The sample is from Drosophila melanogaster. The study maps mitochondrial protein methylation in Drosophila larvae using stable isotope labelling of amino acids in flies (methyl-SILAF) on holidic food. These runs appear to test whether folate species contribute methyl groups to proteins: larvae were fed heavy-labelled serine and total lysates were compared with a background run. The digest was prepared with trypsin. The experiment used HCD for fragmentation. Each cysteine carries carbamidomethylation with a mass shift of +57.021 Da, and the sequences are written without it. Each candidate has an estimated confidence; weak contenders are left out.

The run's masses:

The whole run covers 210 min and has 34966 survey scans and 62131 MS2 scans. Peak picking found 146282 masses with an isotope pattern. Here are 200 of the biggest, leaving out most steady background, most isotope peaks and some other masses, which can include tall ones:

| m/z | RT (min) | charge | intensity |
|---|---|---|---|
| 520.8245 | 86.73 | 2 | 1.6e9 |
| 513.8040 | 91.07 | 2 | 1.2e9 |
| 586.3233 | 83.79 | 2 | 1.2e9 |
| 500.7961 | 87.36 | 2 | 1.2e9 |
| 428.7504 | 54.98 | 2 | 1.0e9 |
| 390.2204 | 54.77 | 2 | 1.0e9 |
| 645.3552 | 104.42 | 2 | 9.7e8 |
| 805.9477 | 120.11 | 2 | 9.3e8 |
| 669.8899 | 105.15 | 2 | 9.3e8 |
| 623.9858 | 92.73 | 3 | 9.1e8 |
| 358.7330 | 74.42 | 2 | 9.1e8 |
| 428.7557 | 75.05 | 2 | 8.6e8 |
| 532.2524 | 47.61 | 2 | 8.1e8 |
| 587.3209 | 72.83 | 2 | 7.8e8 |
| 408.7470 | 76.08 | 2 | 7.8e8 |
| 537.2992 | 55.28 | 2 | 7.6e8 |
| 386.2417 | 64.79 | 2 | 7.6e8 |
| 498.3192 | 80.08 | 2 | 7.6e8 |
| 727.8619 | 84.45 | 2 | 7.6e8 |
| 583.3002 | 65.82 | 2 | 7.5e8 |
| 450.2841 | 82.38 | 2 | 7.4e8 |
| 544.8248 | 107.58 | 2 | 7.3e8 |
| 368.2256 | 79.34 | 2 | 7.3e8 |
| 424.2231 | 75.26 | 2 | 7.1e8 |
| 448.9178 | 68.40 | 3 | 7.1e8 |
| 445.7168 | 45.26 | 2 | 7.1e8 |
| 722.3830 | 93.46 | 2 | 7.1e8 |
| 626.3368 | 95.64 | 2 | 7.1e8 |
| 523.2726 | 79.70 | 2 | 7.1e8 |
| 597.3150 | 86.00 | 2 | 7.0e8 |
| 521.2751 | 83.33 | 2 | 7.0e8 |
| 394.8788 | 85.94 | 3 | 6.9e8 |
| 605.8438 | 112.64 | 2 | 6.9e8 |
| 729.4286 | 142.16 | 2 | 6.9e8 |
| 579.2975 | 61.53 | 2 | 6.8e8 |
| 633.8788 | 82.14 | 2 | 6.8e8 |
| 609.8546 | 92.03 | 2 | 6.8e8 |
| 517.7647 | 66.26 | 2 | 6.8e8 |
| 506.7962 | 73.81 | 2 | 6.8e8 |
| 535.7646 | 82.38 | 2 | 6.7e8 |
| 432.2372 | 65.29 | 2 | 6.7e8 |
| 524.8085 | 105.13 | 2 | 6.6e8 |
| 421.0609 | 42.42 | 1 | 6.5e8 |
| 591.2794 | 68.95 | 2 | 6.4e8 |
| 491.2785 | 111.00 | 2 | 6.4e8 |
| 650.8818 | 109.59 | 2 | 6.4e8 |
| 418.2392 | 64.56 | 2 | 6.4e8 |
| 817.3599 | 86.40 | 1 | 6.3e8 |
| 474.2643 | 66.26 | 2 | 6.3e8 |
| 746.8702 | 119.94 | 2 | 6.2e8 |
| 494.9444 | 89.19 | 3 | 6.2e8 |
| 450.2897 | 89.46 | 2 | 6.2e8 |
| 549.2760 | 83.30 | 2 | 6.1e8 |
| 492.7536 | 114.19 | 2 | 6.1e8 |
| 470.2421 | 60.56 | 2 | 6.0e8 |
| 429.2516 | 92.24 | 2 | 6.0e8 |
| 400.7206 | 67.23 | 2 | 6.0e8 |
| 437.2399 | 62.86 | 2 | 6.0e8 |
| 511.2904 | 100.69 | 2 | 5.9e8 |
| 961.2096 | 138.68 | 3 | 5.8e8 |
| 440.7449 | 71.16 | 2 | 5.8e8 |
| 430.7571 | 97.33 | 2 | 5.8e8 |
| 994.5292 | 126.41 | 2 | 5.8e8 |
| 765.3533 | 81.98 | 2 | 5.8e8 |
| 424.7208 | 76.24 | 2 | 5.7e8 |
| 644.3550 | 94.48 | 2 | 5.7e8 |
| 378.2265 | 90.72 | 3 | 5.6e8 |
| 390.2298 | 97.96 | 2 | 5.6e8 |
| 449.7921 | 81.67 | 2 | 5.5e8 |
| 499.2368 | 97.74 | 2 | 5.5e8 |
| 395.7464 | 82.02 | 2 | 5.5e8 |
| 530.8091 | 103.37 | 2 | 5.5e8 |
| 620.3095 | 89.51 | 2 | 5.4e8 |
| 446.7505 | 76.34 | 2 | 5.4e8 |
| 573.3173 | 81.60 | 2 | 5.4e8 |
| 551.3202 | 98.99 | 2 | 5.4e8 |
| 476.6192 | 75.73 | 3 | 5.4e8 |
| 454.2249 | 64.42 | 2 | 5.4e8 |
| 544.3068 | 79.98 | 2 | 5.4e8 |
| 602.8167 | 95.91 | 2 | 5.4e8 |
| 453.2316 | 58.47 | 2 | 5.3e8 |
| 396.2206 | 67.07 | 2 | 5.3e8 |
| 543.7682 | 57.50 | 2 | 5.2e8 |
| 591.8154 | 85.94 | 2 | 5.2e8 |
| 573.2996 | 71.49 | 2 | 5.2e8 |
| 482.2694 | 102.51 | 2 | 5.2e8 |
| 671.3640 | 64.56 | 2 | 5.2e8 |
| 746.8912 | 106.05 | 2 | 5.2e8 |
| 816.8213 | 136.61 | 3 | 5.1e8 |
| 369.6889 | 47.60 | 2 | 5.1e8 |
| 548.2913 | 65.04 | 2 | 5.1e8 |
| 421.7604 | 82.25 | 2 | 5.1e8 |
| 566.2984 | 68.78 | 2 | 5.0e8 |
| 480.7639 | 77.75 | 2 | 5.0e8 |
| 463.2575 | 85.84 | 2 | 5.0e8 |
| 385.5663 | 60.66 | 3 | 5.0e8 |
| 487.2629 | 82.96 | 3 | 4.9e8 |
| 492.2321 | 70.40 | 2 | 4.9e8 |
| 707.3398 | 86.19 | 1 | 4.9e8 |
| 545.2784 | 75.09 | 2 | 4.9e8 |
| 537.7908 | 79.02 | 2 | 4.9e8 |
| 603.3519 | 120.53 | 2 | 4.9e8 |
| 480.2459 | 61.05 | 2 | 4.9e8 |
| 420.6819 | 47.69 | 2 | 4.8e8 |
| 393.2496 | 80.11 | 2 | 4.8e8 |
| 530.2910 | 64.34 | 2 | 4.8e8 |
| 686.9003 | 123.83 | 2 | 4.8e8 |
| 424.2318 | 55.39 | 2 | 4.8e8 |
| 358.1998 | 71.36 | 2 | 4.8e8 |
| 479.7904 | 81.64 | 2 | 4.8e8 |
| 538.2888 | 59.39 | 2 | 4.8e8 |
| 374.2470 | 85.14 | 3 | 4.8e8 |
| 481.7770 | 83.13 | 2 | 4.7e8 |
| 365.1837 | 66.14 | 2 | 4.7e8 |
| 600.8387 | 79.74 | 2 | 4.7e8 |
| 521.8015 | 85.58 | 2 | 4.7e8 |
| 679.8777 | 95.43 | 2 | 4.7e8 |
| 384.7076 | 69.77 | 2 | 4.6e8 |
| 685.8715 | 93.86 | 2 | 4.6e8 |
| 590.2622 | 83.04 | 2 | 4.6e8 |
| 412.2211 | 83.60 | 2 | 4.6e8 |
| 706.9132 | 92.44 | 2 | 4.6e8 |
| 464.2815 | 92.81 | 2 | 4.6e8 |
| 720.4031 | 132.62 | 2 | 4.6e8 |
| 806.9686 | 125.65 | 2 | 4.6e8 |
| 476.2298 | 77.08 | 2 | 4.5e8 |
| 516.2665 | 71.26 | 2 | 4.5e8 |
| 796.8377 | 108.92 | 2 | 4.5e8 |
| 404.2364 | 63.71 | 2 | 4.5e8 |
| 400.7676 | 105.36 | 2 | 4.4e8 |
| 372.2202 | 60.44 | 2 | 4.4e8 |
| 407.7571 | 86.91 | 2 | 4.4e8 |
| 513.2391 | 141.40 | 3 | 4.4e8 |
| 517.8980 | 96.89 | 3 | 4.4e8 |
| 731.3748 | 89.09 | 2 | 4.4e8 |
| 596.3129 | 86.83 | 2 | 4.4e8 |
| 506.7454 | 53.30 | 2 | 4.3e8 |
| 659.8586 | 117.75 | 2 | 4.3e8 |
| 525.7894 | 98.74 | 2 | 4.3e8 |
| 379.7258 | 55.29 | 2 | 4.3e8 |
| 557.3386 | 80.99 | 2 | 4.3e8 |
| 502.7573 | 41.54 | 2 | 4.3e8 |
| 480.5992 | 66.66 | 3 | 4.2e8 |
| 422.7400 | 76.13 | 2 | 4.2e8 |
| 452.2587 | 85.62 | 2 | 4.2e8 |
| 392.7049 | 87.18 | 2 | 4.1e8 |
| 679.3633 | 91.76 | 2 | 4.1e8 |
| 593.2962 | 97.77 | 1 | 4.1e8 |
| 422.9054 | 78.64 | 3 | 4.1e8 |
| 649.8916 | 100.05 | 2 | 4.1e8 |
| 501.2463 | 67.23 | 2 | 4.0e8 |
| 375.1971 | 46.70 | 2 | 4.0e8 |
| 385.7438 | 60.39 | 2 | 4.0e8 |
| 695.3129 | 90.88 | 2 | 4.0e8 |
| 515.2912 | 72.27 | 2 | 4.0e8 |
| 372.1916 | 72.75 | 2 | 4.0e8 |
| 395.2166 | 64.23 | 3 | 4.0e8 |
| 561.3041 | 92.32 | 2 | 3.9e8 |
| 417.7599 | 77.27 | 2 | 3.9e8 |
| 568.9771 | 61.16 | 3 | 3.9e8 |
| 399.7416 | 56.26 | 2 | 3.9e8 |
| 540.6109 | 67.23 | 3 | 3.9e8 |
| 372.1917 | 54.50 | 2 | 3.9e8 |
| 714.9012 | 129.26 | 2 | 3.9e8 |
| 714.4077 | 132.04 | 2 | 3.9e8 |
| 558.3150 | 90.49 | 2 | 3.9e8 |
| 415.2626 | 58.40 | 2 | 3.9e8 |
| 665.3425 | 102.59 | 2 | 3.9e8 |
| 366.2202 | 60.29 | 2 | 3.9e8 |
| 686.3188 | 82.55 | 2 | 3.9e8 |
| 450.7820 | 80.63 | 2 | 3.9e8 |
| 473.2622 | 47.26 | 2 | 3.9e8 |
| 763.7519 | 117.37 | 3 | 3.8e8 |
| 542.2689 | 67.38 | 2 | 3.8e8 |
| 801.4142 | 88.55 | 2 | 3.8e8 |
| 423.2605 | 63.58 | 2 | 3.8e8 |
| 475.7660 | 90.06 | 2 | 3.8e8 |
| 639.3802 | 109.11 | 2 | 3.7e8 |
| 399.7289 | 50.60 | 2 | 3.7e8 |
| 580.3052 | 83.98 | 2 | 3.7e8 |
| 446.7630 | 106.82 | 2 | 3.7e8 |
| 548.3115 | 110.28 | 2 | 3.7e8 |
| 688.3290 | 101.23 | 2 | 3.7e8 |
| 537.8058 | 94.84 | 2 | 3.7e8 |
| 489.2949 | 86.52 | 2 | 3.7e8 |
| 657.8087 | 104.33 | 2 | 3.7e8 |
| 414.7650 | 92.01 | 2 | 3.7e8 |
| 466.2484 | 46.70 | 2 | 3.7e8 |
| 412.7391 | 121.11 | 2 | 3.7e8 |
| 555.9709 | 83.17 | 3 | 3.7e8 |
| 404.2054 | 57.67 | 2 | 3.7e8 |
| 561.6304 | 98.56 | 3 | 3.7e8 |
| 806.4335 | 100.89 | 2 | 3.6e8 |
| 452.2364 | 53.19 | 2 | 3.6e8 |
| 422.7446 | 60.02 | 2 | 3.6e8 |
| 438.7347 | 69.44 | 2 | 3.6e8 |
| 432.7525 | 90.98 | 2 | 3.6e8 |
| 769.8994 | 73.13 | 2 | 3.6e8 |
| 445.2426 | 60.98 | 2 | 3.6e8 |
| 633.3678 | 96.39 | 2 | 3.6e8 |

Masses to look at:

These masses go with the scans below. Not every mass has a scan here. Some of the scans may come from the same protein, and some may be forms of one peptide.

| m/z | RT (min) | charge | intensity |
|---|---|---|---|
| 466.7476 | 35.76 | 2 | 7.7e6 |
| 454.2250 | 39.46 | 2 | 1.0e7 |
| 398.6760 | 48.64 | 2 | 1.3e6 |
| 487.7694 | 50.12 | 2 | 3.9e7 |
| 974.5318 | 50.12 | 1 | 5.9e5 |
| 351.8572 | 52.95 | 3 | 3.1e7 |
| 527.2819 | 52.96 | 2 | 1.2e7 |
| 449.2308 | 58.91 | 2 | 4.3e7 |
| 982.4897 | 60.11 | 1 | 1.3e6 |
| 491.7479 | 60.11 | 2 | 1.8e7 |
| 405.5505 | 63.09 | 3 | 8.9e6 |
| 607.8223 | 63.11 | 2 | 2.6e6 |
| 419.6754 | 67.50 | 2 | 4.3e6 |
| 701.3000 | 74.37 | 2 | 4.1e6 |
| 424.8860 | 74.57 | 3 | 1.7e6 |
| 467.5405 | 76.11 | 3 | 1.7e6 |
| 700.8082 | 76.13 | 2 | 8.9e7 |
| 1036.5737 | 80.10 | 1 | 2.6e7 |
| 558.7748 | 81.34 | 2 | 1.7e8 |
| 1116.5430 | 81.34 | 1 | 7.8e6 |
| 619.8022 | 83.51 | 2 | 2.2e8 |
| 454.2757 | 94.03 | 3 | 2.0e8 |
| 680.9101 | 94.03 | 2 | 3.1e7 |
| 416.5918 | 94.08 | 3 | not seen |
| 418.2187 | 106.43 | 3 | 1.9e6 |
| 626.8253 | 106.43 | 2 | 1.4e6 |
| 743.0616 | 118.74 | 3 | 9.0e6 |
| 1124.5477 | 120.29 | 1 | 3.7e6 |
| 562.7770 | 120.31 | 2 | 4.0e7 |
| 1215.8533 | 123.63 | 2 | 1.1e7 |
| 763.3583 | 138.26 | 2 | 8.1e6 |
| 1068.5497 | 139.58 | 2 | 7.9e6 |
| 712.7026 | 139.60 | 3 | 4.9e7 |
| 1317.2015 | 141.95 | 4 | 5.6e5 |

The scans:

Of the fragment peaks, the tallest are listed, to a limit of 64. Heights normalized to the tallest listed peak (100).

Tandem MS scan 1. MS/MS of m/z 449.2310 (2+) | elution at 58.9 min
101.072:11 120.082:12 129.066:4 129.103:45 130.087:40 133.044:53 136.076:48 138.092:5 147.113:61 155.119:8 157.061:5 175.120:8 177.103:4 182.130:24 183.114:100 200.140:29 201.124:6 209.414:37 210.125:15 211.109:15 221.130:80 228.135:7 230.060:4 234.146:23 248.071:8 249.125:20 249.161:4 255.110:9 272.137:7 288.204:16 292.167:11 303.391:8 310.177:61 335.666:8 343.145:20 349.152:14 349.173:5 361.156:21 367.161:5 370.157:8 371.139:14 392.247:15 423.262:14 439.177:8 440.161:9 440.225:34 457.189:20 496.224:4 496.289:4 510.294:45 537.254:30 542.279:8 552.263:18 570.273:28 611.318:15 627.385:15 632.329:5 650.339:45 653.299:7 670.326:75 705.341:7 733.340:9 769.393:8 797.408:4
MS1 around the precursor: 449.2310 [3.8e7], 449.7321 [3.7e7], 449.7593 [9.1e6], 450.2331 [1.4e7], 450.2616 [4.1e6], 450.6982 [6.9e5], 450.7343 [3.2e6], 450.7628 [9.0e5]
Peak assignments: 147.113 = y1, 310.177 = y2, 423.262 = y3, 510.294 = y4, 670.326 = y5, 335.666 = y5^2, 769.393 = y6, 228.135 = b2, 129.103 = y1-H2O, 130.087 = y1-NH3, 292.167 = y2-H2O, 653.299 = y5-NH3, 210.125 = b2-H2O, 211.109 = b2-NH3, 370.157 = b3-H2O, 371.139 = b3-NH3, 457.189 = b4-H2O, 570.273 = b5-H2O, 733.340 = b6-H2O, 101.072 = a1, 200.140 = a2, 440.225 = precursor-H2O^2, 183.114 = internal SL-H2O, 201.124 = internal SL, 230.060 = internal CS-H2O, 248.071 = internal CS, 343.145 = internal CSL-H2O, 361.156 = internal CSL, 133.044 = immonium C(cam), 136.076 = immonium Y
Leading candidate: QVCSLYK - confident
Likely also present: TFISTDSK (2+, m/z 449.73): 234.146 = y2, 249.125 = b2, 349.173 = y3, 537.254 = y5, 650.339 = y6, 797.408 = y7

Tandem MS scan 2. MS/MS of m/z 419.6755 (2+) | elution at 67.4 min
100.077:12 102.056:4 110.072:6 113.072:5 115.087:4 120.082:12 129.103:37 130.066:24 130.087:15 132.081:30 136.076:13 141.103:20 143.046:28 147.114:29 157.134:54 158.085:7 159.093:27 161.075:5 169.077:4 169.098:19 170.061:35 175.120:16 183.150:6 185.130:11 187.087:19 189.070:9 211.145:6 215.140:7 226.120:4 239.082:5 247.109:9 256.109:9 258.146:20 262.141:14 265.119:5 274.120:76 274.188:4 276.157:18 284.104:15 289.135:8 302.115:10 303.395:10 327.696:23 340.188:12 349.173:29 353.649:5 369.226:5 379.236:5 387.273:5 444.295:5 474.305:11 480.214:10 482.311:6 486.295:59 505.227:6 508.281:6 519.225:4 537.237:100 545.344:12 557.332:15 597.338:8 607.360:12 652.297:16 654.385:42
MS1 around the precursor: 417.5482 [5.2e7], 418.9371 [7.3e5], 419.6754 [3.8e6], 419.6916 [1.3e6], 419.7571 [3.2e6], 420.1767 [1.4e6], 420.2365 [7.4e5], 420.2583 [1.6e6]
Peak assignments: 147.114 = y1, 262.141 = y2, 349.173 = y3, 480.214 = y4, 537.237 = y5, 302.115 = b2, 129.103 = y1-H2O, 130.087 = y1-NH3, 519.225 = y5-H2O, 353.649 = y6-NH3^2, 284.104 = b2-H2O, 274.120 = a2, 159.093 = immonium W
Leading candidate: DWGMSDK - confident

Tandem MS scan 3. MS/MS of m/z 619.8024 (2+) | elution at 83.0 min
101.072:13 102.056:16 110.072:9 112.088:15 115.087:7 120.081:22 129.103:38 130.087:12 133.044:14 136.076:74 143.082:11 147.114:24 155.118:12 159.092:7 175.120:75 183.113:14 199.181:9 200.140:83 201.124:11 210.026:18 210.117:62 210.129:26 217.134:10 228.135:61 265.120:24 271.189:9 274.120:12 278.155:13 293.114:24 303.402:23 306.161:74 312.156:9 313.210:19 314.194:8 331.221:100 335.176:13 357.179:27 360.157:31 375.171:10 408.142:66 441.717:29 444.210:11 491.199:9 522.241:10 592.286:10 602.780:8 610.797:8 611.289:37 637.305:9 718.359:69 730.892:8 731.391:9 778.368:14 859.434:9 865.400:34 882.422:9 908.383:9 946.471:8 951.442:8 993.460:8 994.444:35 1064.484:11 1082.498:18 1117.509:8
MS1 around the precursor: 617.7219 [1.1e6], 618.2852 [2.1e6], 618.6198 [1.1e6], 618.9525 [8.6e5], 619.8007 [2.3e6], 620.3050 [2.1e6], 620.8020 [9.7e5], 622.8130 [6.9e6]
Peak assignments: 175.120 = y1, 331.221 = y2, 882.422 = y6, 441.717 = y6^2, 228.135 = b2, 357.179 = b3, 444.210 = b4, 908.383 = b7, 1064.484 = b8, 313.210 = y2-H2O, 314.194 = y2-NH3, 592.286 = y4-NH3, 778.368 = y5-NH3, 865.400 = y6-NH3, 993.460 = y7-H2O, 994.444 = y7-NH3, 200.140 = a2, 610.797 = precursor-H2O^2, 611.289 = precursor-NH3^2, 274.120 = internal SW, 102.056 = immonium E, 112.088 = immonium R-NH3, 136.076 = immonium Y, 159.092 = immonium W
Leading candidate: NLESWYDRR - confident

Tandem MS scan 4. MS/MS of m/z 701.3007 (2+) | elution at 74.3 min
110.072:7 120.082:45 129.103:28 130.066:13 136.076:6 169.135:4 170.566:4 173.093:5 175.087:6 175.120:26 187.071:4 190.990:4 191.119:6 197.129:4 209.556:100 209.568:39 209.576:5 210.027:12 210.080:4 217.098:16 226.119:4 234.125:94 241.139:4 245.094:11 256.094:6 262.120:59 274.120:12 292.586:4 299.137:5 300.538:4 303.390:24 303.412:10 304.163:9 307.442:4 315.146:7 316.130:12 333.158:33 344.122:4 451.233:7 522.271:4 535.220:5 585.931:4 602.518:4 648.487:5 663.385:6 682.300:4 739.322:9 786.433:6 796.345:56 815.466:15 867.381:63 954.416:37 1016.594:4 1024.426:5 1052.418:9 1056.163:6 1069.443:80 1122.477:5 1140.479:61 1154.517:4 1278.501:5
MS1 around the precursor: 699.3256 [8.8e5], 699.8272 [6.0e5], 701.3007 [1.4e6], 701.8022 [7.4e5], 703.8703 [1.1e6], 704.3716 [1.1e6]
Peak assignments: 175.120 = y1, 304.163 = y2, 451.233 = y3, 522.271 = y4, 682.300 = y5, 739.322 = y6, 796.345 = y7, 867.381 = y8, 954.416 = y9, 1069.443 = y10, 1140.479 = y11, 262.120 = b2, 333.158 = b3, 535.220 = b5, 1052.418 = y10-NH3, 1122.477 = y11-H2O, 245.094 = b2-NH3, 315.146 = b3-H2O, 316.130 = b3-NH3, 234.125 = a2, 187.071 = internal AN(deam), 120.082 = immonium F
Leading candidate: NFAN(deam)SAGGCAFER - confident

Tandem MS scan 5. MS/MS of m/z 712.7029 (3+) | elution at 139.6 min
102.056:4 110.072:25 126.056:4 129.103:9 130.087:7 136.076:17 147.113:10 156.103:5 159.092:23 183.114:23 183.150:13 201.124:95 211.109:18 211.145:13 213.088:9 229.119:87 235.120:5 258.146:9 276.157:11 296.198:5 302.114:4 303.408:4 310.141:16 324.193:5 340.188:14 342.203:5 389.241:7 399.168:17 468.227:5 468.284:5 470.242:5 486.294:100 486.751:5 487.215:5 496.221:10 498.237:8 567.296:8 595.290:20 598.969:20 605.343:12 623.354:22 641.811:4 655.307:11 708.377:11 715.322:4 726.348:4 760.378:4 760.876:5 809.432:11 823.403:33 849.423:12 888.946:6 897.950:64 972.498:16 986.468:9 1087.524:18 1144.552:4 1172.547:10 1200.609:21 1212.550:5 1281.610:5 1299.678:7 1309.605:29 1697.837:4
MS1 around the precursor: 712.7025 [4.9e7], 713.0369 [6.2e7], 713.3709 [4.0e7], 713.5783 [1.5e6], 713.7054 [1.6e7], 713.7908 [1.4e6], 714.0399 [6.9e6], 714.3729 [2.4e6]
Peak assignments: 147.113 = y1, 276.157 = y2, 389.241 = y3, 486.294 = y4, 623.354 = y5, 809.432 = y6, 972.498 = y7, 486.751 = y7^2, 1087.524 = y8, 1200.609 = y9, 1299.678 = y10, 1697.837 = y13, 849.423 = y13^2, 897.950 = y14^2, 598.969 = y14^3, 229.119 = b2, 342.203 = b3, 129.103 = y1-H2O, 130.087 = y1-NH3, 258.146 = y2-H2O, 468.284 = y4-H2O, 605.343 = y5-H2O, 888.946 = y14-H2O^2, 211.109 = b2-H2O, 324.193 = b3-H2O, 102.056 = a1, 201.124 = a2, 183.150 = internal IP-CO, 211.145 = internal IP, 213.088 = internal PD, 235.120 = internal HP, 302.114 = internal DW, 310.141 = internal PPD, 340.188 = internal PLE, 399.168 = internal PDW, 496.221 = internal PPDW, 498.237 = internal PDWV, 595.290 = internal PPDWV, 708.377 = internal PPDWVL, 726.348 = internal PDWVLD, 110.072 = immonium H, 136.076 = immonium Y, 159.092 = immonium W
Leading candidate: EVIPPDWVLDYWHPLEK - confident

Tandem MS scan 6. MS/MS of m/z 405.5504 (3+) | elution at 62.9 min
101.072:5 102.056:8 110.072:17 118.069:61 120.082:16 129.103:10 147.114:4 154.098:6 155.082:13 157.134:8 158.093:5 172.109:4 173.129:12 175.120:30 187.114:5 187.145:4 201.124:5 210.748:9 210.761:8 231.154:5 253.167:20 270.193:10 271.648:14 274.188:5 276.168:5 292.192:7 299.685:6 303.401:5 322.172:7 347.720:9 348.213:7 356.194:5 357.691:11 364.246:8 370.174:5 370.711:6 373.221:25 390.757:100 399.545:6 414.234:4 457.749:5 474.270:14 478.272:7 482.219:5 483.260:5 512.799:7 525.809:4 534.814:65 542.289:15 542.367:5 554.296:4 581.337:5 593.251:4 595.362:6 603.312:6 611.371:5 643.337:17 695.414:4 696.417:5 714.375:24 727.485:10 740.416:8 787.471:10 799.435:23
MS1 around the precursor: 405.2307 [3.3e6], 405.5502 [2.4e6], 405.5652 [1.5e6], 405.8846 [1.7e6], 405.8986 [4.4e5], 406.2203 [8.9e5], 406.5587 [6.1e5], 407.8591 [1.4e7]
Peak assignments: 175.120 = y1, 274.188 = y2, 542.289 = y4, 271.648 = y4^2, 643.337 = y5, 322.172 = y5^2, 714.375 = y6, 357.691 = y6^2, 414.234 = y7^2, 457.749 = y8^2, 158.093 = y1-NH3, 370.174 = b4-H2O, 483.260 = b5-H2O, 554.296 = b6-H2O, 101.072 = a1, 172.109 = a2, 399.545 = precursor-H2O^3, 110.072 = immonium H
Leading candidate: QATSIATHMVR - confident

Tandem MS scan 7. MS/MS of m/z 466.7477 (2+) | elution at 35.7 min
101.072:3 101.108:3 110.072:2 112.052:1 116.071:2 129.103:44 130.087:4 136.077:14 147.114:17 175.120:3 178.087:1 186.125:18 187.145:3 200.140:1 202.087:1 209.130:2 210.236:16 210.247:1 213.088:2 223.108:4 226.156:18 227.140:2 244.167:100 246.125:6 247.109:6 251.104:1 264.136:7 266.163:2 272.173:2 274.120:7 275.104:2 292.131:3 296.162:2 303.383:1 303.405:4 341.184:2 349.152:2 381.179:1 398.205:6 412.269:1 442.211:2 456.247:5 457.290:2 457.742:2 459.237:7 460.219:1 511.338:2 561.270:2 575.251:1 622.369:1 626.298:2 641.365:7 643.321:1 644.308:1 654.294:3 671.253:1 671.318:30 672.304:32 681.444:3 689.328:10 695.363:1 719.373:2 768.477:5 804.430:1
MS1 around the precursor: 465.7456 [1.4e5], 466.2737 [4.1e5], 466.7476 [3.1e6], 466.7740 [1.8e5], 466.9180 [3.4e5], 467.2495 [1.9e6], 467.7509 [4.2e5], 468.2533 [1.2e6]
Peak assignments: 147.114 = y1, 244.167 = y2, 456.247 = y4, 641.365 = y6, 804.430 = y7, 292.131 = b2, 349.152 = b3, 689.328 = b6, 129.103 = y1-H2O, 130.087 = y1-NH3, 226.156 = y2-H2O, 227.140 = y2-NH3, 341.184 = y3-H2O, 274.120 = b2-H2O, 275.104 = b2-NH3, 459.237 = b4-H2O, 460.219 = b4-NH3, 671.318 = b6-H2O, 672.304 = b6-NH3, 101.072 = a1, 264.136 = a2, 457.742 = precursor-H2O^2, 186.125 = internal GK, 213.088 = internal PD, 398.205 = internal GKPD, 101.108 = immonium K, 136.077 = immonium Y
Leading candidate: QYGKPDPK - confident

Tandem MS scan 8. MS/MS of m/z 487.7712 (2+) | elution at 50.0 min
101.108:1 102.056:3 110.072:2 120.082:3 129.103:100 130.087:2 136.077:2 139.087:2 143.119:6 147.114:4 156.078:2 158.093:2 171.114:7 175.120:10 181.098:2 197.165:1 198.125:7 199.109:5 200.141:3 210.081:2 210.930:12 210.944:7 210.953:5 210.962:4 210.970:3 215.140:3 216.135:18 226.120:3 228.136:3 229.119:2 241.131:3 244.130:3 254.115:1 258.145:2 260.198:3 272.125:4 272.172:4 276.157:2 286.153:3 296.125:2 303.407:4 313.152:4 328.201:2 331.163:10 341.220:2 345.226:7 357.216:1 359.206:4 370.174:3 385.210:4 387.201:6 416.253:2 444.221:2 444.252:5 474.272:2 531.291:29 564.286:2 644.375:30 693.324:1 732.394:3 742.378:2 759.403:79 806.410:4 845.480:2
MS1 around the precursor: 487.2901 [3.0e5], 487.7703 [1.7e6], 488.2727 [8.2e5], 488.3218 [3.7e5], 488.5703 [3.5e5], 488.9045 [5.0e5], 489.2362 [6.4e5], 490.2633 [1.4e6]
Peak assignments: 175.120 = y1, 345.226 = y3, 474.272 = y4, 531.291 = y5, 644.375 = y6, 759.403 = y7, 216.135 = b2, 331.163 = b3, 444.252 = b4, 158.093 = y1-NH3, 328.201 = y3-NH3, 742.378 = y7-NH3, 198.125 = b2-H2O, 199.109 = b2-NH3, 313.152 = b3-H2O, 416.253 = a4, 143.119 = internal LG-CO, 171.114 = internal LG, 229.119 = internal DL, 244.130 = internal KD, 357.216 = internal KDL, 101.108 = immonium K, 102.056 = immonium E
Leading candidate: SKDLGEGIR - confident

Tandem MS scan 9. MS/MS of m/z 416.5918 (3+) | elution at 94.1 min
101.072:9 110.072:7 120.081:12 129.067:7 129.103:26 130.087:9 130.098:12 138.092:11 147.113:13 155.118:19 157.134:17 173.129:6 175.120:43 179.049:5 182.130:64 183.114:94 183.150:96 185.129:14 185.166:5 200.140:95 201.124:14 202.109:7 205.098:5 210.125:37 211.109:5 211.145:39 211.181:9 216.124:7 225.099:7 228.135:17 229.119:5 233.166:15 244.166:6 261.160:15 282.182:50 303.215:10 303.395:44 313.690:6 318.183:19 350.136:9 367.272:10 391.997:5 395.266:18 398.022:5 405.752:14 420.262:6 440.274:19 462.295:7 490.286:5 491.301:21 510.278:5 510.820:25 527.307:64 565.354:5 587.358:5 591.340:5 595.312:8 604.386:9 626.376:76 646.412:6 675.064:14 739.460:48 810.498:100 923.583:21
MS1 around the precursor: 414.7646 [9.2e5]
Peak assignments: 175.120 = y1, 303.215 = y2, 440.274 = y3, 527.307 = y4, 626.376 = y5, 313.690 = y5^2, 739.460 = y6, 810.498 = y7, 405.752 = y7^2, 923.583 = y8, 462.295 = y8^2, 510.820 = y9^2, 228.135 = b2, 510.278 = y4-NH3, 210.125 = b2-H2O, 211.109 = b2-NH3, 420.262 = b4-H2O, 491.301 = b5-H2O, 604.386 = b6-H2O, 101.072 = a1, 200.140 = a2, 157.134 = internal LA-CO, 183.150 = internal PL-CO, 185.129 = internal LA, 211.145 = internal PL, 225.099 = internal SH, 282.182 = internal PLA, 395.266 = internal PLAI, 110.072 = immonium H
Leading candidate: QVPLAIVSHKR - confident

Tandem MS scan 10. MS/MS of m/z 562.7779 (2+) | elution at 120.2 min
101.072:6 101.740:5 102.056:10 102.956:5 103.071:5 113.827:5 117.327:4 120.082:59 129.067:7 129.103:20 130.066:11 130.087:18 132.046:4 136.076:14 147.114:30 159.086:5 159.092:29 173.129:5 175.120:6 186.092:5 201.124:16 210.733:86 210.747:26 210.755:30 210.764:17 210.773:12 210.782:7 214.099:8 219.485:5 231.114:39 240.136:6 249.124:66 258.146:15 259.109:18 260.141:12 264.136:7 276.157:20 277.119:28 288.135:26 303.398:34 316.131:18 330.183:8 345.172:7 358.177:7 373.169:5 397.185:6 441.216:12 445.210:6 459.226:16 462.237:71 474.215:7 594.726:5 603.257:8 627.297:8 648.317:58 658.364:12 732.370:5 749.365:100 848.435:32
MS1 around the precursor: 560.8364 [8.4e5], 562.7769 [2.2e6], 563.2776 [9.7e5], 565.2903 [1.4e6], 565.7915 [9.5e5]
Peak assignments: 147.114 = y1, 276.157 = y2, 462.237 = y3, 648.317 = y4, 749.365 = y5, 848.435 = y6, 277.119 = b2, 129.103 = y1-H2O, 130.087 = y1-NH3, 258.146 = y2-H2O, 445.210 = y3-NH3, 259.109 = b2-H2O, 358.177 = b3-H2O, 459.226 = b4-H2O, 102.056 = a1, 249.124 = a2, 173.129 = internal VT-CO, 201.124 = internal VT, 260.141 = internal TW-CO, 288.135 = internal TW, 316.131 = internal WE, 345.172 = internal WW-CO, 373.169 = internal WW, 474.215 = internal TWW, 603.257 = internal TWWE, 120.082 = immonium F, 159.092 = immonium W
Leading candidate: EFVTWWEK - confident

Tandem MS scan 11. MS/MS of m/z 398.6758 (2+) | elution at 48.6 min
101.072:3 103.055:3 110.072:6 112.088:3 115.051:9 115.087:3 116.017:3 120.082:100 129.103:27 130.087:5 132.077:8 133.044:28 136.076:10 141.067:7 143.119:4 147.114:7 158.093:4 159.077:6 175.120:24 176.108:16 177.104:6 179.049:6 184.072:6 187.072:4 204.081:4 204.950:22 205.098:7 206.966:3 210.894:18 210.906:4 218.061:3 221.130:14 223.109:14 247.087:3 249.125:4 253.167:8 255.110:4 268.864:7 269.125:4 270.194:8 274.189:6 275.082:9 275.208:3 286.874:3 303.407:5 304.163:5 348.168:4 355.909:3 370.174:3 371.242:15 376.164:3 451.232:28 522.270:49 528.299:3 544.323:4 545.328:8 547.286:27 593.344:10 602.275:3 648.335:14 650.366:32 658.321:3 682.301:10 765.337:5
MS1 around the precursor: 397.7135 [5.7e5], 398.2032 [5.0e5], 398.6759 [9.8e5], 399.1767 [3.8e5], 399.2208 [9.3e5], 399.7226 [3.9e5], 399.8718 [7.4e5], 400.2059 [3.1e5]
Against scan 4, the neutral mass is about 605.25 Da lighter. Shared peaks include that scan's y1, y2, y3, y4 and y5.
Peak assignments: 175.120 = y1, 304.163 = y2, 451.232 = y3, 522.270 = y4, 682.301 = y5, 115.051 = b2, 275.082 = b3, 158.093 = y1-NH3, 247.087 = a3, 112.088 = immonium R-NH3, 120.082 = immonium F, 133.044 = immonium C(cam)
Leading candidate: GGCAFER - confident

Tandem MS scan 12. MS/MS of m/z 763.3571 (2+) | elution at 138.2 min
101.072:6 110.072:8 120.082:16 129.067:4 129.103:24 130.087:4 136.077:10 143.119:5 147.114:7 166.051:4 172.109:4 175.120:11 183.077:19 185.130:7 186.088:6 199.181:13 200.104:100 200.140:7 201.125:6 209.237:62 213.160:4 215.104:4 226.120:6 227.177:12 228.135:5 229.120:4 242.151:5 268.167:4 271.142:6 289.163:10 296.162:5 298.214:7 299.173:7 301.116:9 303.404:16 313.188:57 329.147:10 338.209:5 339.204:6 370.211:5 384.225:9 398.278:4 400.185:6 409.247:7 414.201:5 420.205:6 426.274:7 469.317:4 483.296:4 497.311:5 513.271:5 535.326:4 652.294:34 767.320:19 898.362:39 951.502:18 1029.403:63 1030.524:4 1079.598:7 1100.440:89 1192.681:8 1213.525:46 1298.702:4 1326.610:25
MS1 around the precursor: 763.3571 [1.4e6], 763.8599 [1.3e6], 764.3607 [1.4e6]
Peak assignments: 175.120 = y1, 289.163 = y3, 420.205 = y4, 652.294 = y6, 767.320 = y7, 898.362 = y8, 1029.403 = y9, 1100.440 = y10, 1213.525 = y11, 1326.610 = y12, 200.104 = b2, 313.188 = b3, 426.274 = b4, 497.311 = b5, 183.077 = b2-NH3, 296.162 = b3-NH3, 409.247 = b4-NH3, 172.109 = a2, 398.278 = a4, 469.317 = a5, 185.130 = internal LA, 199.181 = internal LL-CO, 227.177 = internal LL, 242.151 = internal QL, 298.214 = internal LLA, 101.072 = immonium Q
Leading candidate: AQLLAMMDTMMGGR - confident

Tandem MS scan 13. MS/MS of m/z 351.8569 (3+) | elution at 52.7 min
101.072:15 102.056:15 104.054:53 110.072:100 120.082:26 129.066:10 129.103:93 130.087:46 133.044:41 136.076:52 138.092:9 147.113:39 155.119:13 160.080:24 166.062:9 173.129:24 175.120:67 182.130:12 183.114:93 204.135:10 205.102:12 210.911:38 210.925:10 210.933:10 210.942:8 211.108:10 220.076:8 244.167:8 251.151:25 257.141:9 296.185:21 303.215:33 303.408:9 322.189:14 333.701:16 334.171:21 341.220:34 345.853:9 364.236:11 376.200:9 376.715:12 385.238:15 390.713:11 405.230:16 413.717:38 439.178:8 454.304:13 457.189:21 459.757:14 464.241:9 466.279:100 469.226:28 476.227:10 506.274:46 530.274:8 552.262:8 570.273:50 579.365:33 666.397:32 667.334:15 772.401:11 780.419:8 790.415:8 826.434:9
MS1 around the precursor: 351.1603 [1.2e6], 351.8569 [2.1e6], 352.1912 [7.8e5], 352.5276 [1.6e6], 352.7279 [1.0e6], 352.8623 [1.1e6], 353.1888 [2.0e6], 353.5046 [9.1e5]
Compared with scan 1, the neutral mass is about 156.10 Da heavier. Shifted by that mass: scan 1's y1 to 303.215 (y2 here), y2 to 466.279 (y3 here), y3 to 579.365 (y4 here), y4 to 666.397 (y5 here), y5 to 826.434 (y6 here).
Peak assignments: 175.120 = y1, 303.215 = y2, 466.279 = y3, 579.365 = y4, 666.397 = y5, 333.701 = y5^2, 826.434 = y6, 413.717 = y6^2, 211.108 = b2-NH3, 457.189 = b4-H2O, 570.273 = b5-H2O, 101.072 = a1, 345.853 = precursor-H2O^3, 133.044 = immonium C(cam), 136.076 = immonium Y
Leading candidate: QVCSLYKR - confident

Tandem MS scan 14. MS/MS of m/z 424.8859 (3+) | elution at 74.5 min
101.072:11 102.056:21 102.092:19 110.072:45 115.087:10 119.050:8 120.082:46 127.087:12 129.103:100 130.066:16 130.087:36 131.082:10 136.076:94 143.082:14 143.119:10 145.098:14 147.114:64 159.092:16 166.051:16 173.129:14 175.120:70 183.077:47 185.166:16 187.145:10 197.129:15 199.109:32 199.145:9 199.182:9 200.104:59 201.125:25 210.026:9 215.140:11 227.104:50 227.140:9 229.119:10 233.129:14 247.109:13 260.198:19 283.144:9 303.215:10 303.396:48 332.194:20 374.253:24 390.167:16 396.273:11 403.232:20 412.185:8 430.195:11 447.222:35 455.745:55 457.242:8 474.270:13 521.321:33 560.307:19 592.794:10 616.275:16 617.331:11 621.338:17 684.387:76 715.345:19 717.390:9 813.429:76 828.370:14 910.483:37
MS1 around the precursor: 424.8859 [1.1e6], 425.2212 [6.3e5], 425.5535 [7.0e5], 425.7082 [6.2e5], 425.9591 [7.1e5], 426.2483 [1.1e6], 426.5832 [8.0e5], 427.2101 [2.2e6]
Peak assignments: 175.120 = y1, 303.215 = y2, 374.253 = y3, 521.321 = y4, 684.387 = y5, 813.429 = y6, 910.483 = y7, 455.745 = y7^2, 200.104 = b2, 592.794 = y9-NH3^2, 183.077 = b2-NH3, 199.109 = internal PE-CO, 227.104 = internal PE, 390.167 = internal YPE, 101.072 = immonium Q, 102.056 = immonium E, 120.082 = immonium F, 136.076 = immonium Y
Leading candidate: AQYPEYFAKR - confident

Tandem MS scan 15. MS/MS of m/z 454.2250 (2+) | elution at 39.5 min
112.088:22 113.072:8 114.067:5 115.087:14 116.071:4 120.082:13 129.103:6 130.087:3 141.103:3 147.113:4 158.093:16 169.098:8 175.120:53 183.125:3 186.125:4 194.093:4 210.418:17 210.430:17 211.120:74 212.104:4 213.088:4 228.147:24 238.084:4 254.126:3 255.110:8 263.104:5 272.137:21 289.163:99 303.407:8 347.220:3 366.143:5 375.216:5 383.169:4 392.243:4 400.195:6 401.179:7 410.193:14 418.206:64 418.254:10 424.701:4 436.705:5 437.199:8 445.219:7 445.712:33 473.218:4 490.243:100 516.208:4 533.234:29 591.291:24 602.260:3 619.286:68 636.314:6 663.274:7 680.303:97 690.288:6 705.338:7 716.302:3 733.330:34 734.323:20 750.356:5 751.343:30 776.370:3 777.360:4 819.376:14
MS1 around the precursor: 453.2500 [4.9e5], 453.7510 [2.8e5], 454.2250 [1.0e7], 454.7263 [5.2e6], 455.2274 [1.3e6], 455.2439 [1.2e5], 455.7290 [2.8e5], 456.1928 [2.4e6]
Peak assignments: 175.120 = y1, 289.163 = y2, 418.206 = y3, 533.234 = y4, 680.303 = y5, 228.147 = b2, 375.216 = b3, 490.243 = b4, 619.286 = b5, 733.330 = b6, 158.093 = y1-NH3, 272.137 = y2-NH3, 400.195 = y3-H2O, 401.179 = y3-NH3, 516.208 = y4-NH3, 663.274 = y5-NH3, 819.376 = y6-NH3, 410.193 = y6-NH3^2, 211.120 = b2-NH3, 473.218 = b4-NH3, 602.260 = b5-NH3, 716.302 = b6-NH3, 347.220 = a3, 591.291 = a5, 705.338 = a6, 445.219 = precursor-H2O^2, 445.712 = precursor-NH3^2, 263.104 = internal FD, 112.088 = immonium R-NH3, 120.082 = immonium F
Leading candidate: ARFDENR - confident

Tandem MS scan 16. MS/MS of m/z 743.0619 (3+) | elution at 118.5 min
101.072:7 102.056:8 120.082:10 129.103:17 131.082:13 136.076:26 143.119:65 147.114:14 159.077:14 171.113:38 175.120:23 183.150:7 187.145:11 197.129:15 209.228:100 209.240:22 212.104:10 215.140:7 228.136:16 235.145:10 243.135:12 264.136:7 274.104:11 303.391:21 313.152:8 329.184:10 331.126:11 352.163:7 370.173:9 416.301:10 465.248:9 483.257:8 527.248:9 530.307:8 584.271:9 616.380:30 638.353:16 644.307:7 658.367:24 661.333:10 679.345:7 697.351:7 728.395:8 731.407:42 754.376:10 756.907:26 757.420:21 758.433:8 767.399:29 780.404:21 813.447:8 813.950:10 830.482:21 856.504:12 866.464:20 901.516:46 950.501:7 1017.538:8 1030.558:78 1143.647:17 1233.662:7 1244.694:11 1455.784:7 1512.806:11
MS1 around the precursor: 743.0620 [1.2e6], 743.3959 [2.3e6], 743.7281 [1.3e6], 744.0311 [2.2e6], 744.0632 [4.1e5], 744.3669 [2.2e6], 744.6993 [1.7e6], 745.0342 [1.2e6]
Peak assignments: 175.120 = y1, 416.301 = y3, 616.380 = y5, 731.407 = y6, 830.482 = y7, 901.516 = y8, 1030.558 = y9, 1143.647 = y10, 1244.694 = y11, 1455.784 = y13, 728.395 = y13^2, 1512.806 = y14, 756.907 = y14^2, 813.447 = y15^2, 171.113 = b2, 228.136 = b3, 329.184 = b4, 584.271 = b7-H2O, 697.351 = b8-H2O, 754.376 = b9-H2O, 143.119 = a2, 131.082 = internal GT-CO, 159.077 = internal GT, 187.145 = internal TL-CO, 197.129 = internal TL-H2O, 212.104 = internal PN, 215.140 = internal TL, 243.135 = internal IE, 274.104 = internal TGD, 313.152 = internal PNT, 331.126 = internal GTGD, 370.173 = internal GPNT, 102.056 = immonium E, 813.950 = y15^2 M+1
Leading candidate: GLGTGDTLGPNTIEAVDAEIKR - confident
Likely also present: VYGLNNIQADEM(ox)VEFSSGLK (3+, m/z 744.03): 147.114 = y1, 638.353 = y6, 661.333 = b6, 767.399 = y7, 866.464 = y8

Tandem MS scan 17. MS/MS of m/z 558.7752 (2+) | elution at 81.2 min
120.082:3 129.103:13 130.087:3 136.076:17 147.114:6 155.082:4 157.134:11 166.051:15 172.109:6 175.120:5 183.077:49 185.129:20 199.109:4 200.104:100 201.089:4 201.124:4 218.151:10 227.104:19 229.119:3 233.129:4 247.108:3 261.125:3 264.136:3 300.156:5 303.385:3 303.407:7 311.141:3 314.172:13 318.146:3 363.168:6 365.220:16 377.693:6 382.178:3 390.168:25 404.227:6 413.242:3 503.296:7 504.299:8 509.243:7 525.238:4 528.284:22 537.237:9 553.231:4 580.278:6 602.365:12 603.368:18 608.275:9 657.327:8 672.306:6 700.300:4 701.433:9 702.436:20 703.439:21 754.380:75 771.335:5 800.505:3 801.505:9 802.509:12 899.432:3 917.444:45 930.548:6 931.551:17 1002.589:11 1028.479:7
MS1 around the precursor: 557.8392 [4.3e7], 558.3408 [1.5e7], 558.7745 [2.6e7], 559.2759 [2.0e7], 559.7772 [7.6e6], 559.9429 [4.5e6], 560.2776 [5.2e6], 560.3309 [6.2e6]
Relative to scan 14, this peptide measures about 156.10 Da lighter. Recurring here: that scan's b2. Moved by the same mass: that scan's y2 to 147.114 (y1 here), y3 to 218.151 (y2 here), y4 to 365.220 (y3 here), y5 to 528.284 (y4 here), y6 to 657.327 (y5 here).
Peak assignments: 147.114 = y1, 218.151 = y2, 365.220 = y3, 528.284 = y4, 657.327 = y5, 754.380 = y6, 377.693 = y6^2, 917.444 = y7, 200.104 = b2, 363.168 = b3, 129.103 = y1-H2O, 130.087 = y1-NH3, 201.124 = y2-NH3, 899.432 = y7-H2O, 1028.479 = y8-NH3, 183.077 = b2-NH3, 172.109 = a2, 199.109 = internal PE-CO, 227.104 = internal PE, 233.129 = internal YP-CO, 261.125 = internal YP, 311.141 = internal YF, 382.178 = internal YFA, 390.168 = internal YPE, 537.237 = internal PEYF, 553.231 = internal YPEY, 608.275 = internal PEYFA, 120.082 = immonium F, 136.076 = immonium Y
Leading candidate: AQYPEYFAK - confident
Likely also present: IAEVVVVSAAR (2+, m/z 557.34): 175.120 = y1, 185.129 = b2, 314.172 = b3, 404.227 = y4, 413.242 = b4, 503.296 = y5, 602.365 = y6, 701.433 = y7, 800.505 = y8

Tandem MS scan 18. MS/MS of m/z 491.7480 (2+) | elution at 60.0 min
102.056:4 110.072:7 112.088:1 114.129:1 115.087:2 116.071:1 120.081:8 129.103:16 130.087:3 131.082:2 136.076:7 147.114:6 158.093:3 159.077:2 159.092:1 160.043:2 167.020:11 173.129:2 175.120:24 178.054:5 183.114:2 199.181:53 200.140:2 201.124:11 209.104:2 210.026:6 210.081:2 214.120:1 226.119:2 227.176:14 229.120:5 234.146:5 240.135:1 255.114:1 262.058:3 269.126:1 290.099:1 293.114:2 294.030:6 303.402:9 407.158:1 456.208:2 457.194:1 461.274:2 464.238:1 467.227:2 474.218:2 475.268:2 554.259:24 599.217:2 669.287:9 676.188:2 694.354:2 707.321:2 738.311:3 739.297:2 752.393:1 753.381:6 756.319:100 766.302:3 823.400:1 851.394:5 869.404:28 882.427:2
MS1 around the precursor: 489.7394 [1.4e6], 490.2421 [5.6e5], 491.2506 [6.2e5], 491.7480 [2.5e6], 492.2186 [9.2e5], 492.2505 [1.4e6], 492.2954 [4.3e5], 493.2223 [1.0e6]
Peak assignments: 175.120 = y1, 467.227 = y3, 554.259 = y4, 669.287 = y5, 756.319 = y6, 869.404 = y7, 227.176 = b2, 158.093 = y1-NH3, 738.311 = y6-H2O, 739.297 = y6-NH3, 851.394 = y7-H2O, 199.181 = a2, 173.129 = internal LS-CO, 183.114 = internal LS-H2O, 201.124 = internal LS, 290.099 = internal SDS, 293.114 = internal YE, 102.056 = immonium E, 112.088 = immonium R-NH3, 136.076 = immonium Y
Leading candidate: ILSDSYER - confident

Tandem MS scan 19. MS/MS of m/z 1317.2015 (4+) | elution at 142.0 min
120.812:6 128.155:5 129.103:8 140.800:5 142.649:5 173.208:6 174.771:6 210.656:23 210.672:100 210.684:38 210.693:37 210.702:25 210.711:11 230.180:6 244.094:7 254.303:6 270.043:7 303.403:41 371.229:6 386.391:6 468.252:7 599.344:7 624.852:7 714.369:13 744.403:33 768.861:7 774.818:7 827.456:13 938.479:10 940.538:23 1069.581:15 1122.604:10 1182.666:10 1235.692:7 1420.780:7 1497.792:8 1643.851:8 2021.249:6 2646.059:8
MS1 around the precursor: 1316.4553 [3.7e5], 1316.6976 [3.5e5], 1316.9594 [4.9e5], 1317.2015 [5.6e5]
Peak assignments: no assignments
Leading candidate: no confident match

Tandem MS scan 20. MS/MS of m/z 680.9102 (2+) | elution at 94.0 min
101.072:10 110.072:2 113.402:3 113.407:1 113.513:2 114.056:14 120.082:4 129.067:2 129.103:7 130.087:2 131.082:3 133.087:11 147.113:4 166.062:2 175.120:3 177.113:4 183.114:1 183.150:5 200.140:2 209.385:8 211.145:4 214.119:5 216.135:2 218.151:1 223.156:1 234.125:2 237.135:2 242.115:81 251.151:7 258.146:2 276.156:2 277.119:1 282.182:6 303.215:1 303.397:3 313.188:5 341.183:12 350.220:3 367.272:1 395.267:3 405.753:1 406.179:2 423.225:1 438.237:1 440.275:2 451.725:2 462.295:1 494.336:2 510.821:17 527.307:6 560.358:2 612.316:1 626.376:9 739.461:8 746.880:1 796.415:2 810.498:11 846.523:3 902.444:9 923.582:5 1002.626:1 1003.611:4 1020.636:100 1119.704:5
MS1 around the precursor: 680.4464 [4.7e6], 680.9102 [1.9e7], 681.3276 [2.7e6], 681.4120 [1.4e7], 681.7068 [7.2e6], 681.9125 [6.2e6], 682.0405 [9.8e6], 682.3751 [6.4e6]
Relative to scan 9, this peptide measures about 113.05 Da heavier. Shared peaks include scan 9's y4, y5, y6, y7, y7^2, y8, y8^2 and y9^2. Moved by the same mass: that scan's b2 to 341.183 (b3 here).
Peak assignments: 175.120 = y1, 303.215 = y2, 440.275 = y3, 527.307 = y4, 626.376 = y5, 739.461 = y6, 810.498 = y7, 405.753 = y7^2, 923.582 = y8, 462.295 = y8^2, 1020.636 = y9, 510.821 = y9^2, 1119.704 = y10, 560.358 = y10^2, 114.056 = b1, 242.115 = b2, 341.183 = b3, 438.237 = b4, 1002.626 = y9-H2O, 1003.611 = y9-NH3, 214.119 = a2, 313.188 = a3, 183.150 = internal PL-CO, 211.145 = internal PL, 282.182 = internal PLA, 395.267 = internal PLAI, 494.336 = internal PLAIV, 101.072 = immonium Q, 110.072 = immonium H
Leading candidate: (ac)-AQVPLAIVSHKR - confident

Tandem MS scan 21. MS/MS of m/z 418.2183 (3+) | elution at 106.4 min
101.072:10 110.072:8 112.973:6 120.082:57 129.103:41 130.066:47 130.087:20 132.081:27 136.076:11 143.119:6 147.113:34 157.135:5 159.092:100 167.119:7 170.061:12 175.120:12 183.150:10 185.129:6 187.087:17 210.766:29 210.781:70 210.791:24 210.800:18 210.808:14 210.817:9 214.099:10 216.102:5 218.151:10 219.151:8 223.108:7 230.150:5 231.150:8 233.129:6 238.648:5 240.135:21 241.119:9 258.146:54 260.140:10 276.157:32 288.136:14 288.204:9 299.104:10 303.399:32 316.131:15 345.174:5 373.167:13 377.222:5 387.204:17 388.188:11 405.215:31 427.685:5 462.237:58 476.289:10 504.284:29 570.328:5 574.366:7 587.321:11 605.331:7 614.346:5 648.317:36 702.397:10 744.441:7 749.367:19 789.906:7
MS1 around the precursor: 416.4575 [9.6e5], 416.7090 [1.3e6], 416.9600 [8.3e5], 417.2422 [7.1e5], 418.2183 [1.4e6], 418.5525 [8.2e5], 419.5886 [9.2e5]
Relative to scan 10, this peptide measures about 128.09 Da heavier. The peaks in common include that scan's y1, y2, y3, y4 and y5. Moved by the same mass: scan 10's b2 to 405.215 (b3 here).
Peak assignments: 147.113 = y1, 276.157 = y2, 462.237 = y3, 648.317 = y4, 749.367 = y5, 258.146 = b2, 405.215 = b3, 504.284 = b4, 605.331 = b5, 129.103 = y1-H2O, 130.087 = y1-NH3, 223.108 = y3-NH3^2, 240.135 = b2-H2O, 241.119 = b2-NH3, 387.204 = b3-H2O, 388.188 = b3-NH3, 587.321 = b5-H2O, 230.150 = a2, 377.222 = a3, 476.289 = a4, 260.140 = internal TW-CO, 288.136 = internal TW, 316.131 = internal WE, 345.174 = internal WW-CO, 373.167 = internal WW, 120.082 = immonium F, 159.092 = immonium W
Leading candidate: KEFVTWWEK - confident

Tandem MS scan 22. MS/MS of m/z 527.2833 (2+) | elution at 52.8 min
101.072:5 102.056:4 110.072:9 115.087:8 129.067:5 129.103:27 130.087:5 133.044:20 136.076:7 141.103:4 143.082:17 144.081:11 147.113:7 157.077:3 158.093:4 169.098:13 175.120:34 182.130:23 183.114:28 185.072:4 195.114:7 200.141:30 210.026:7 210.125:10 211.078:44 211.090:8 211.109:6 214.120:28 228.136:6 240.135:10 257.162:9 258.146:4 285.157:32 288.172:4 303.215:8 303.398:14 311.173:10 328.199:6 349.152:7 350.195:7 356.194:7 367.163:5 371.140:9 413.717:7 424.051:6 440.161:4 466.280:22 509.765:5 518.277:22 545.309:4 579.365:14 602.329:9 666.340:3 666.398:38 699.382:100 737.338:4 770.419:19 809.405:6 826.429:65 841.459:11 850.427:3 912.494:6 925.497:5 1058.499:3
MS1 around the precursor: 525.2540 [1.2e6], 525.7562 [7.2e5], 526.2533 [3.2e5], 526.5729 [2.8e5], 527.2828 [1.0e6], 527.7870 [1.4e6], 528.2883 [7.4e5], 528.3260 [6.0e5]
The same neutral mass as scan 13, in a different charge state and at about the same time. The peaks in common include scan 13's y1, y2, y3, y4, y5, y6 and y6^2.
Peak assignments: 175.120 = y1, 303.215 = y2, 466.280 = y3, 579.365 = y4, 666.398 = y5, 826.429 = y6, 413.717 = y6^2, 925.497 = y7, 228.136 = b2, 158.093 = y1-NH3, 809.405 = y6-NH3, 210.125 = b2-H2O, 211.109 = b2-NH3, 371.140 = b3-NH3, 101.072 = a1, 200.141 = a2, 518.277 = precursor-H2O^2, 133.044 = immonium C(cam), 136.076 = immonium Y
Leading candidate: QVCSLYKR - confident

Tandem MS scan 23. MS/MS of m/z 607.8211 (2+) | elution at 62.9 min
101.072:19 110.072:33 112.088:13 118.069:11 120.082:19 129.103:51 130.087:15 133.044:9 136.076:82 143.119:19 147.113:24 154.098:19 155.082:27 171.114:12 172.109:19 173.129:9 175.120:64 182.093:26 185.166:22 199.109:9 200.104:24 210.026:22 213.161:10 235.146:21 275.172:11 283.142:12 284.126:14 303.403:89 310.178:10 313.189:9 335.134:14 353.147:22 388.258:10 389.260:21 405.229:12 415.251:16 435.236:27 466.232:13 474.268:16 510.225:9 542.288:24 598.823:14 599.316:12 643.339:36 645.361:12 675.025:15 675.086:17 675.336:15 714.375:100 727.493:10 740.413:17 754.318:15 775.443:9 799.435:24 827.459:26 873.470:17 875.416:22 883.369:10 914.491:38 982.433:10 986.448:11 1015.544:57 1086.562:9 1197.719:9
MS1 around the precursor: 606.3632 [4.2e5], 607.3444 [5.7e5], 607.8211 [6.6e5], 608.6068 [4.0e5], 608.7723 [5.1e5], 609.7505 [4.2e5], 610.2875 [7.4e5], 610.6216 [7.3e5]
The same neutral mass as scan 6, at another charge and at about the same time. Recurring here: that scan's y1, y4, y5 and y6.
Peak assignments: 175.120 = y1, 405.229 = y3, 542.288 = y4, 643.339 = y5, 714.375 = y6, 827.459 = y7, 914.491 = y8, 1015.544 = y9, 200.104 = b2, 182.093 = b2-H2O, 283.142 = b3-H2O, 284.126 = b3-NH3, 101.072 = a1, 172.109 = a2, 110.072 = immonium H, 112.088 = immonium R-NH3
Leading candidate: QATSIATHMVR - confident

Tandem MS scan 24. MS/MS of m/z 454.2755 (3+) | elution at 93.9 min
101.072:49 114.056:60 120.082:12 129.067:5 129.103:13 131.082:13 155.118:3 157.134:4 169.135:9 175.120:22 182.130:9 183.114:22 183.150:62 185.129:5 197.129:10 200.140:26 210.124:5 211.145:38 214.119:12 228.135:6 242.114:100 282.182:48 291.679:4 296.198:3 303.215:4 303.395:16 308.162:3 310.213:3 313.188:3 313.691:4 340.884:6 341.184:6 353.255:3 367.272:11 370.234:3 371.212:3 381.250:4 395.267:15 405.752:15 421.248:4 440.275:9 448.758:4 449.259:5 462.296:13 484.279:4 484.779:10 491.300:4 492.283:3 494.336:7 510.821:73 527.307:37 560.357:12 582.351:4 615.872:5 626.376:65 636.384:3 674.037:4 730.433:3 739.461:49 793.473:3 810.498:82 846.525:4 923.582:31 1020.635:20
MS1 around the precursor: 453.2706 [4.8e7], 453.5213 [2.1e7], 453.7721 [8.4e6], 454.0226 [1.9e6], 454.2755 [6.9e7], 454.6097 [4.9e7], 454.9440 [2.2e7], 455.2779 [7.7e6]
Same neutral mass as scan 20, in a different charge state and at about the same time. Recurring here: that scan's y6, y7, y7^2, y8, y8^2, y9, y9^2 and y10^2.
Peak assignments: 175.120 = y1, 303.215 = y2, 440.275 = y3, 527.307 = y4, 626.376 = y5, 313.691 = y5^2, 739.461 = y6, 370.234 = y6^2, 810.498 = y7, 405.752 = y7^2, 923.582 = y8, 462.296 = y8^2, 1020.635 = y9, 510.821 = y9^2, 340.884 = y9^3, 560.357 = y10^2, 114.056 = b1, 242.114 = b2, 341.184 = b3, 793.473 = y7-NH3, 615.872 = y11-NH3^2, 214.119 = a2, 313.188 = a3, 157.134 = internal LA-CO, 169.135 = internal VP-CO, 183.150 = internal PL-CO, 185.129 = internal LA, 197.129 = internal VP, 200.140 = internal QV-CO, 211.145 = internal PL, 228.135 = internal QV, 282.182 = internal PLA, 310.213 = internal VPL, 381.250 = internal VPLA, 395.267 = internal PLAI, 494.336 = internal PLAIV, 101.072 = immonium Q
Leading candidate: (ac)-AQVPLAIVSHKR - confident

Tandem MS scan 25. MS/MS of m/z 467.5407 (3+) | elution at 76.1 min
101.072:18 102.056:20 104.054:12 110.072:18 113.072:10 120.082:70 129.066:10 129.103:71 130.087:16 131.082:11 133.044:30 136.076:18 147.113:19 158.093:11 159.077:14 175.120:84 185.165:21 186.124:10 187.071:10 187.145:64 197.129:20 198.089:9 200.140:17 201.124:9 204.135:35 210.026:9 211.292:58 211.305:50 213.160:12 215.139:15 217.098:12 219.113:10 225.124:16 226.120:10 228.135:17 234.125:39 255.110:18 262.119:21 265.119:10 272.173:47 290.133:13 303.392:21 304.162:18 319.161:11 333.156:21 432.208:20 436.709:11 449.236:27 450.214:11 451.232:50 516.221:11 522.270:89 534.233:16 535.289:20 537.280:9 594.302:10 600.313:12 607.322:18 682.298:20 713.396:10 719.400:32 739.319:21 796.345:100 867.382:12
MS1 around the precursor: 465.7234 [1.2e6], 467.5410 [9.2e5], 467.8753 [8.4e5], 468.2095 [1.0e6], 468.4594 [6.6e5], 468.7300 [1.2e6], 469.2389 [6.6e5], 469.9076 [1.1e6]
Against scan 4, the neutral mass is about 0.99 Da lighter. Shared peaks include scan 4's y1, y2, y3, y4, y5, y6, y7 and y8. Moved by the same mass: scan 4's b5 to 534.233.
Peak assignments: 175.120 = y1, 304.162 = y2, 451.232 = y3, 226.120 = y3^2, 522.270 = y4, 682.298 = y5, 739.319 = y6, 796.345 = y7, 867.382 = y8, 262.119 = b2, 333.156 = b3, 534.233 = b5, 158.093 = y1-NH3, 516.221 = b5-H2O, 234.125 = a2, 102.056 = immonium E, 120.082 = immonium F, 133.044 = immonium C(cam)
Leading candidate: NFANSAGGCAFER - confident

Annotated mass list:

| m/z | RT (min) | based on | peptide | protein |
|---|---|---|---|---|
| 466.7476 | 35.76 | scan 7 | QYGKPDPK | ND-B22 |
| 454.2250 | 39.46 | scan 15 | ARFDENR | ND-B22 |
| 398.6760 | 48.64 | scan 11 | GGCAFER | ND-B22 |
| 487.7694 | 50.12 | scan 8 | SKDLGEGIR | ND-B22 |
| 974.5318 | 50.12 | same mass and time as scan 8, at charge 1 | SKDLGEGIR | ND-B22 |
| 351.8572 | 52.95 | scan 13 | QVCSLYKR | ND-B22 |
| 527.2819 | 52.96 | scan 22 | QVCSLYKR | ND-B22 |
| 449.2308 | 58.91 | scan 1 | QVCSLYK | ND-B22 |
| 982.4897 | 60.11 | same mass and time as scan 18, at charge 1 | ILSDSYER | YME1L |
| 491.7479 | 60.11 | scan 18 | ILSDSYER | YME1L |
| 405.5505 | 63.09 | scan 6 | QATSIATHMVR | YME1L |
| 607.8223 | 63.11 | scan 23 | QATSIATHMVR | YME1L |
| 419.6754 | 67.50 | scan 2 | DWGMSDK | YME1L |
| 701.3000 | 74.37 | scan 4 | NFAN(deam)SAGGCAFER | ND-B22 |
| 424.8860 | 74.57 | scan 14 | AQYPEYFAKR | ND-B22 |
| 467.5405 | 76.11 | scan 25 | NFANSAGGCAFER | ND-B22 |
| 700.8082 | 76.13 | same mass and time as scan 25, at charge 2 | NFANSAGGCAFER | ND-B22 |
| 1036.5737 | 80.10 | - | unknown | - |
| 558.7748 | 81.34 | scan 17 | AQYPEYFAK | ND-B22 |
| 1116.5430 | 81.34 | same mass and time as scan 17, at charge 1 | AQYPEYFAK | ND-B22 |
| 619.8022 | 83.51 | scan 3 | NLESWYDRR | ND-B22 |
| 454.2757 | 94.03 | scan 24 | (ac)-AQVPLAIVSHKR | ND-B22 |
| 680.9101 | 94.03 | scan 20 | (ac)-AQVPLAIVSHKR | ND-B22 |
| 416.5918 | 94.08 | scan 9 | QVPLAIVSHKR | ND-B22 |
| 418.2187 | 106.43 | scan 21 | KEFVTWWEK | ND-B22 |
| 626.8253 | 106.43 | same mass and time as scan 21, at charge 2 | KEFVTWWEK | ND-B22 |
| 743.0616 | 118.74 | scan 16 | GLGTGDTLGPNTIEAVDAEIKR | YME1L |
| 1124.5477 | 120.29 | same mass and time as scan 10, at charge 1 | EFVTWWEK | ND-B22 |
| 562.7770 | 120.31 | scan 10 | EFVTWWEK | ND-B22 |
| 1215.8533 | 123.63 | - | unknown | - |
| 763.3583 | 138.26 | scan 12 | AQLLAMMDTMMGGR | YME1L |
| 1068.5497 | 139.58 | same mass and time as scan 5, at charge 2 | EVIPPDWVLDYWHPLEK | ND-B22 |
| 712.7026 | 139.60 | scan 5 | EVIPPDWVLDYWHPLEK | ND-B22 |
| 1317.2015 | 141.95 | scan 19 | unknown | - |

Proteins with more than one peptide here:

- Scans 1, 3, 4, 5, 7, 8, 9, 10, 11, 13, 14, 15, 17, 20, 21, 22, 24 and 25: 15 peptides of NADH dehydrogenase [ubiquinone] 1 beta subcomplex subunit 9 (ND-B22, Q9VJZ4). These scans cover residues 2-21, 25-33, 45-60, 79-118 and 123-139 of its 144 residues.
- Scans 2, 6, 12, 16, 18 and 23: 5 peptides of ATP-dependent zinc metalloprotease YME1L (YME1L, F3YDF1). These scans cover residues 609-622, 644-661 and 672-701 of its 740 residues.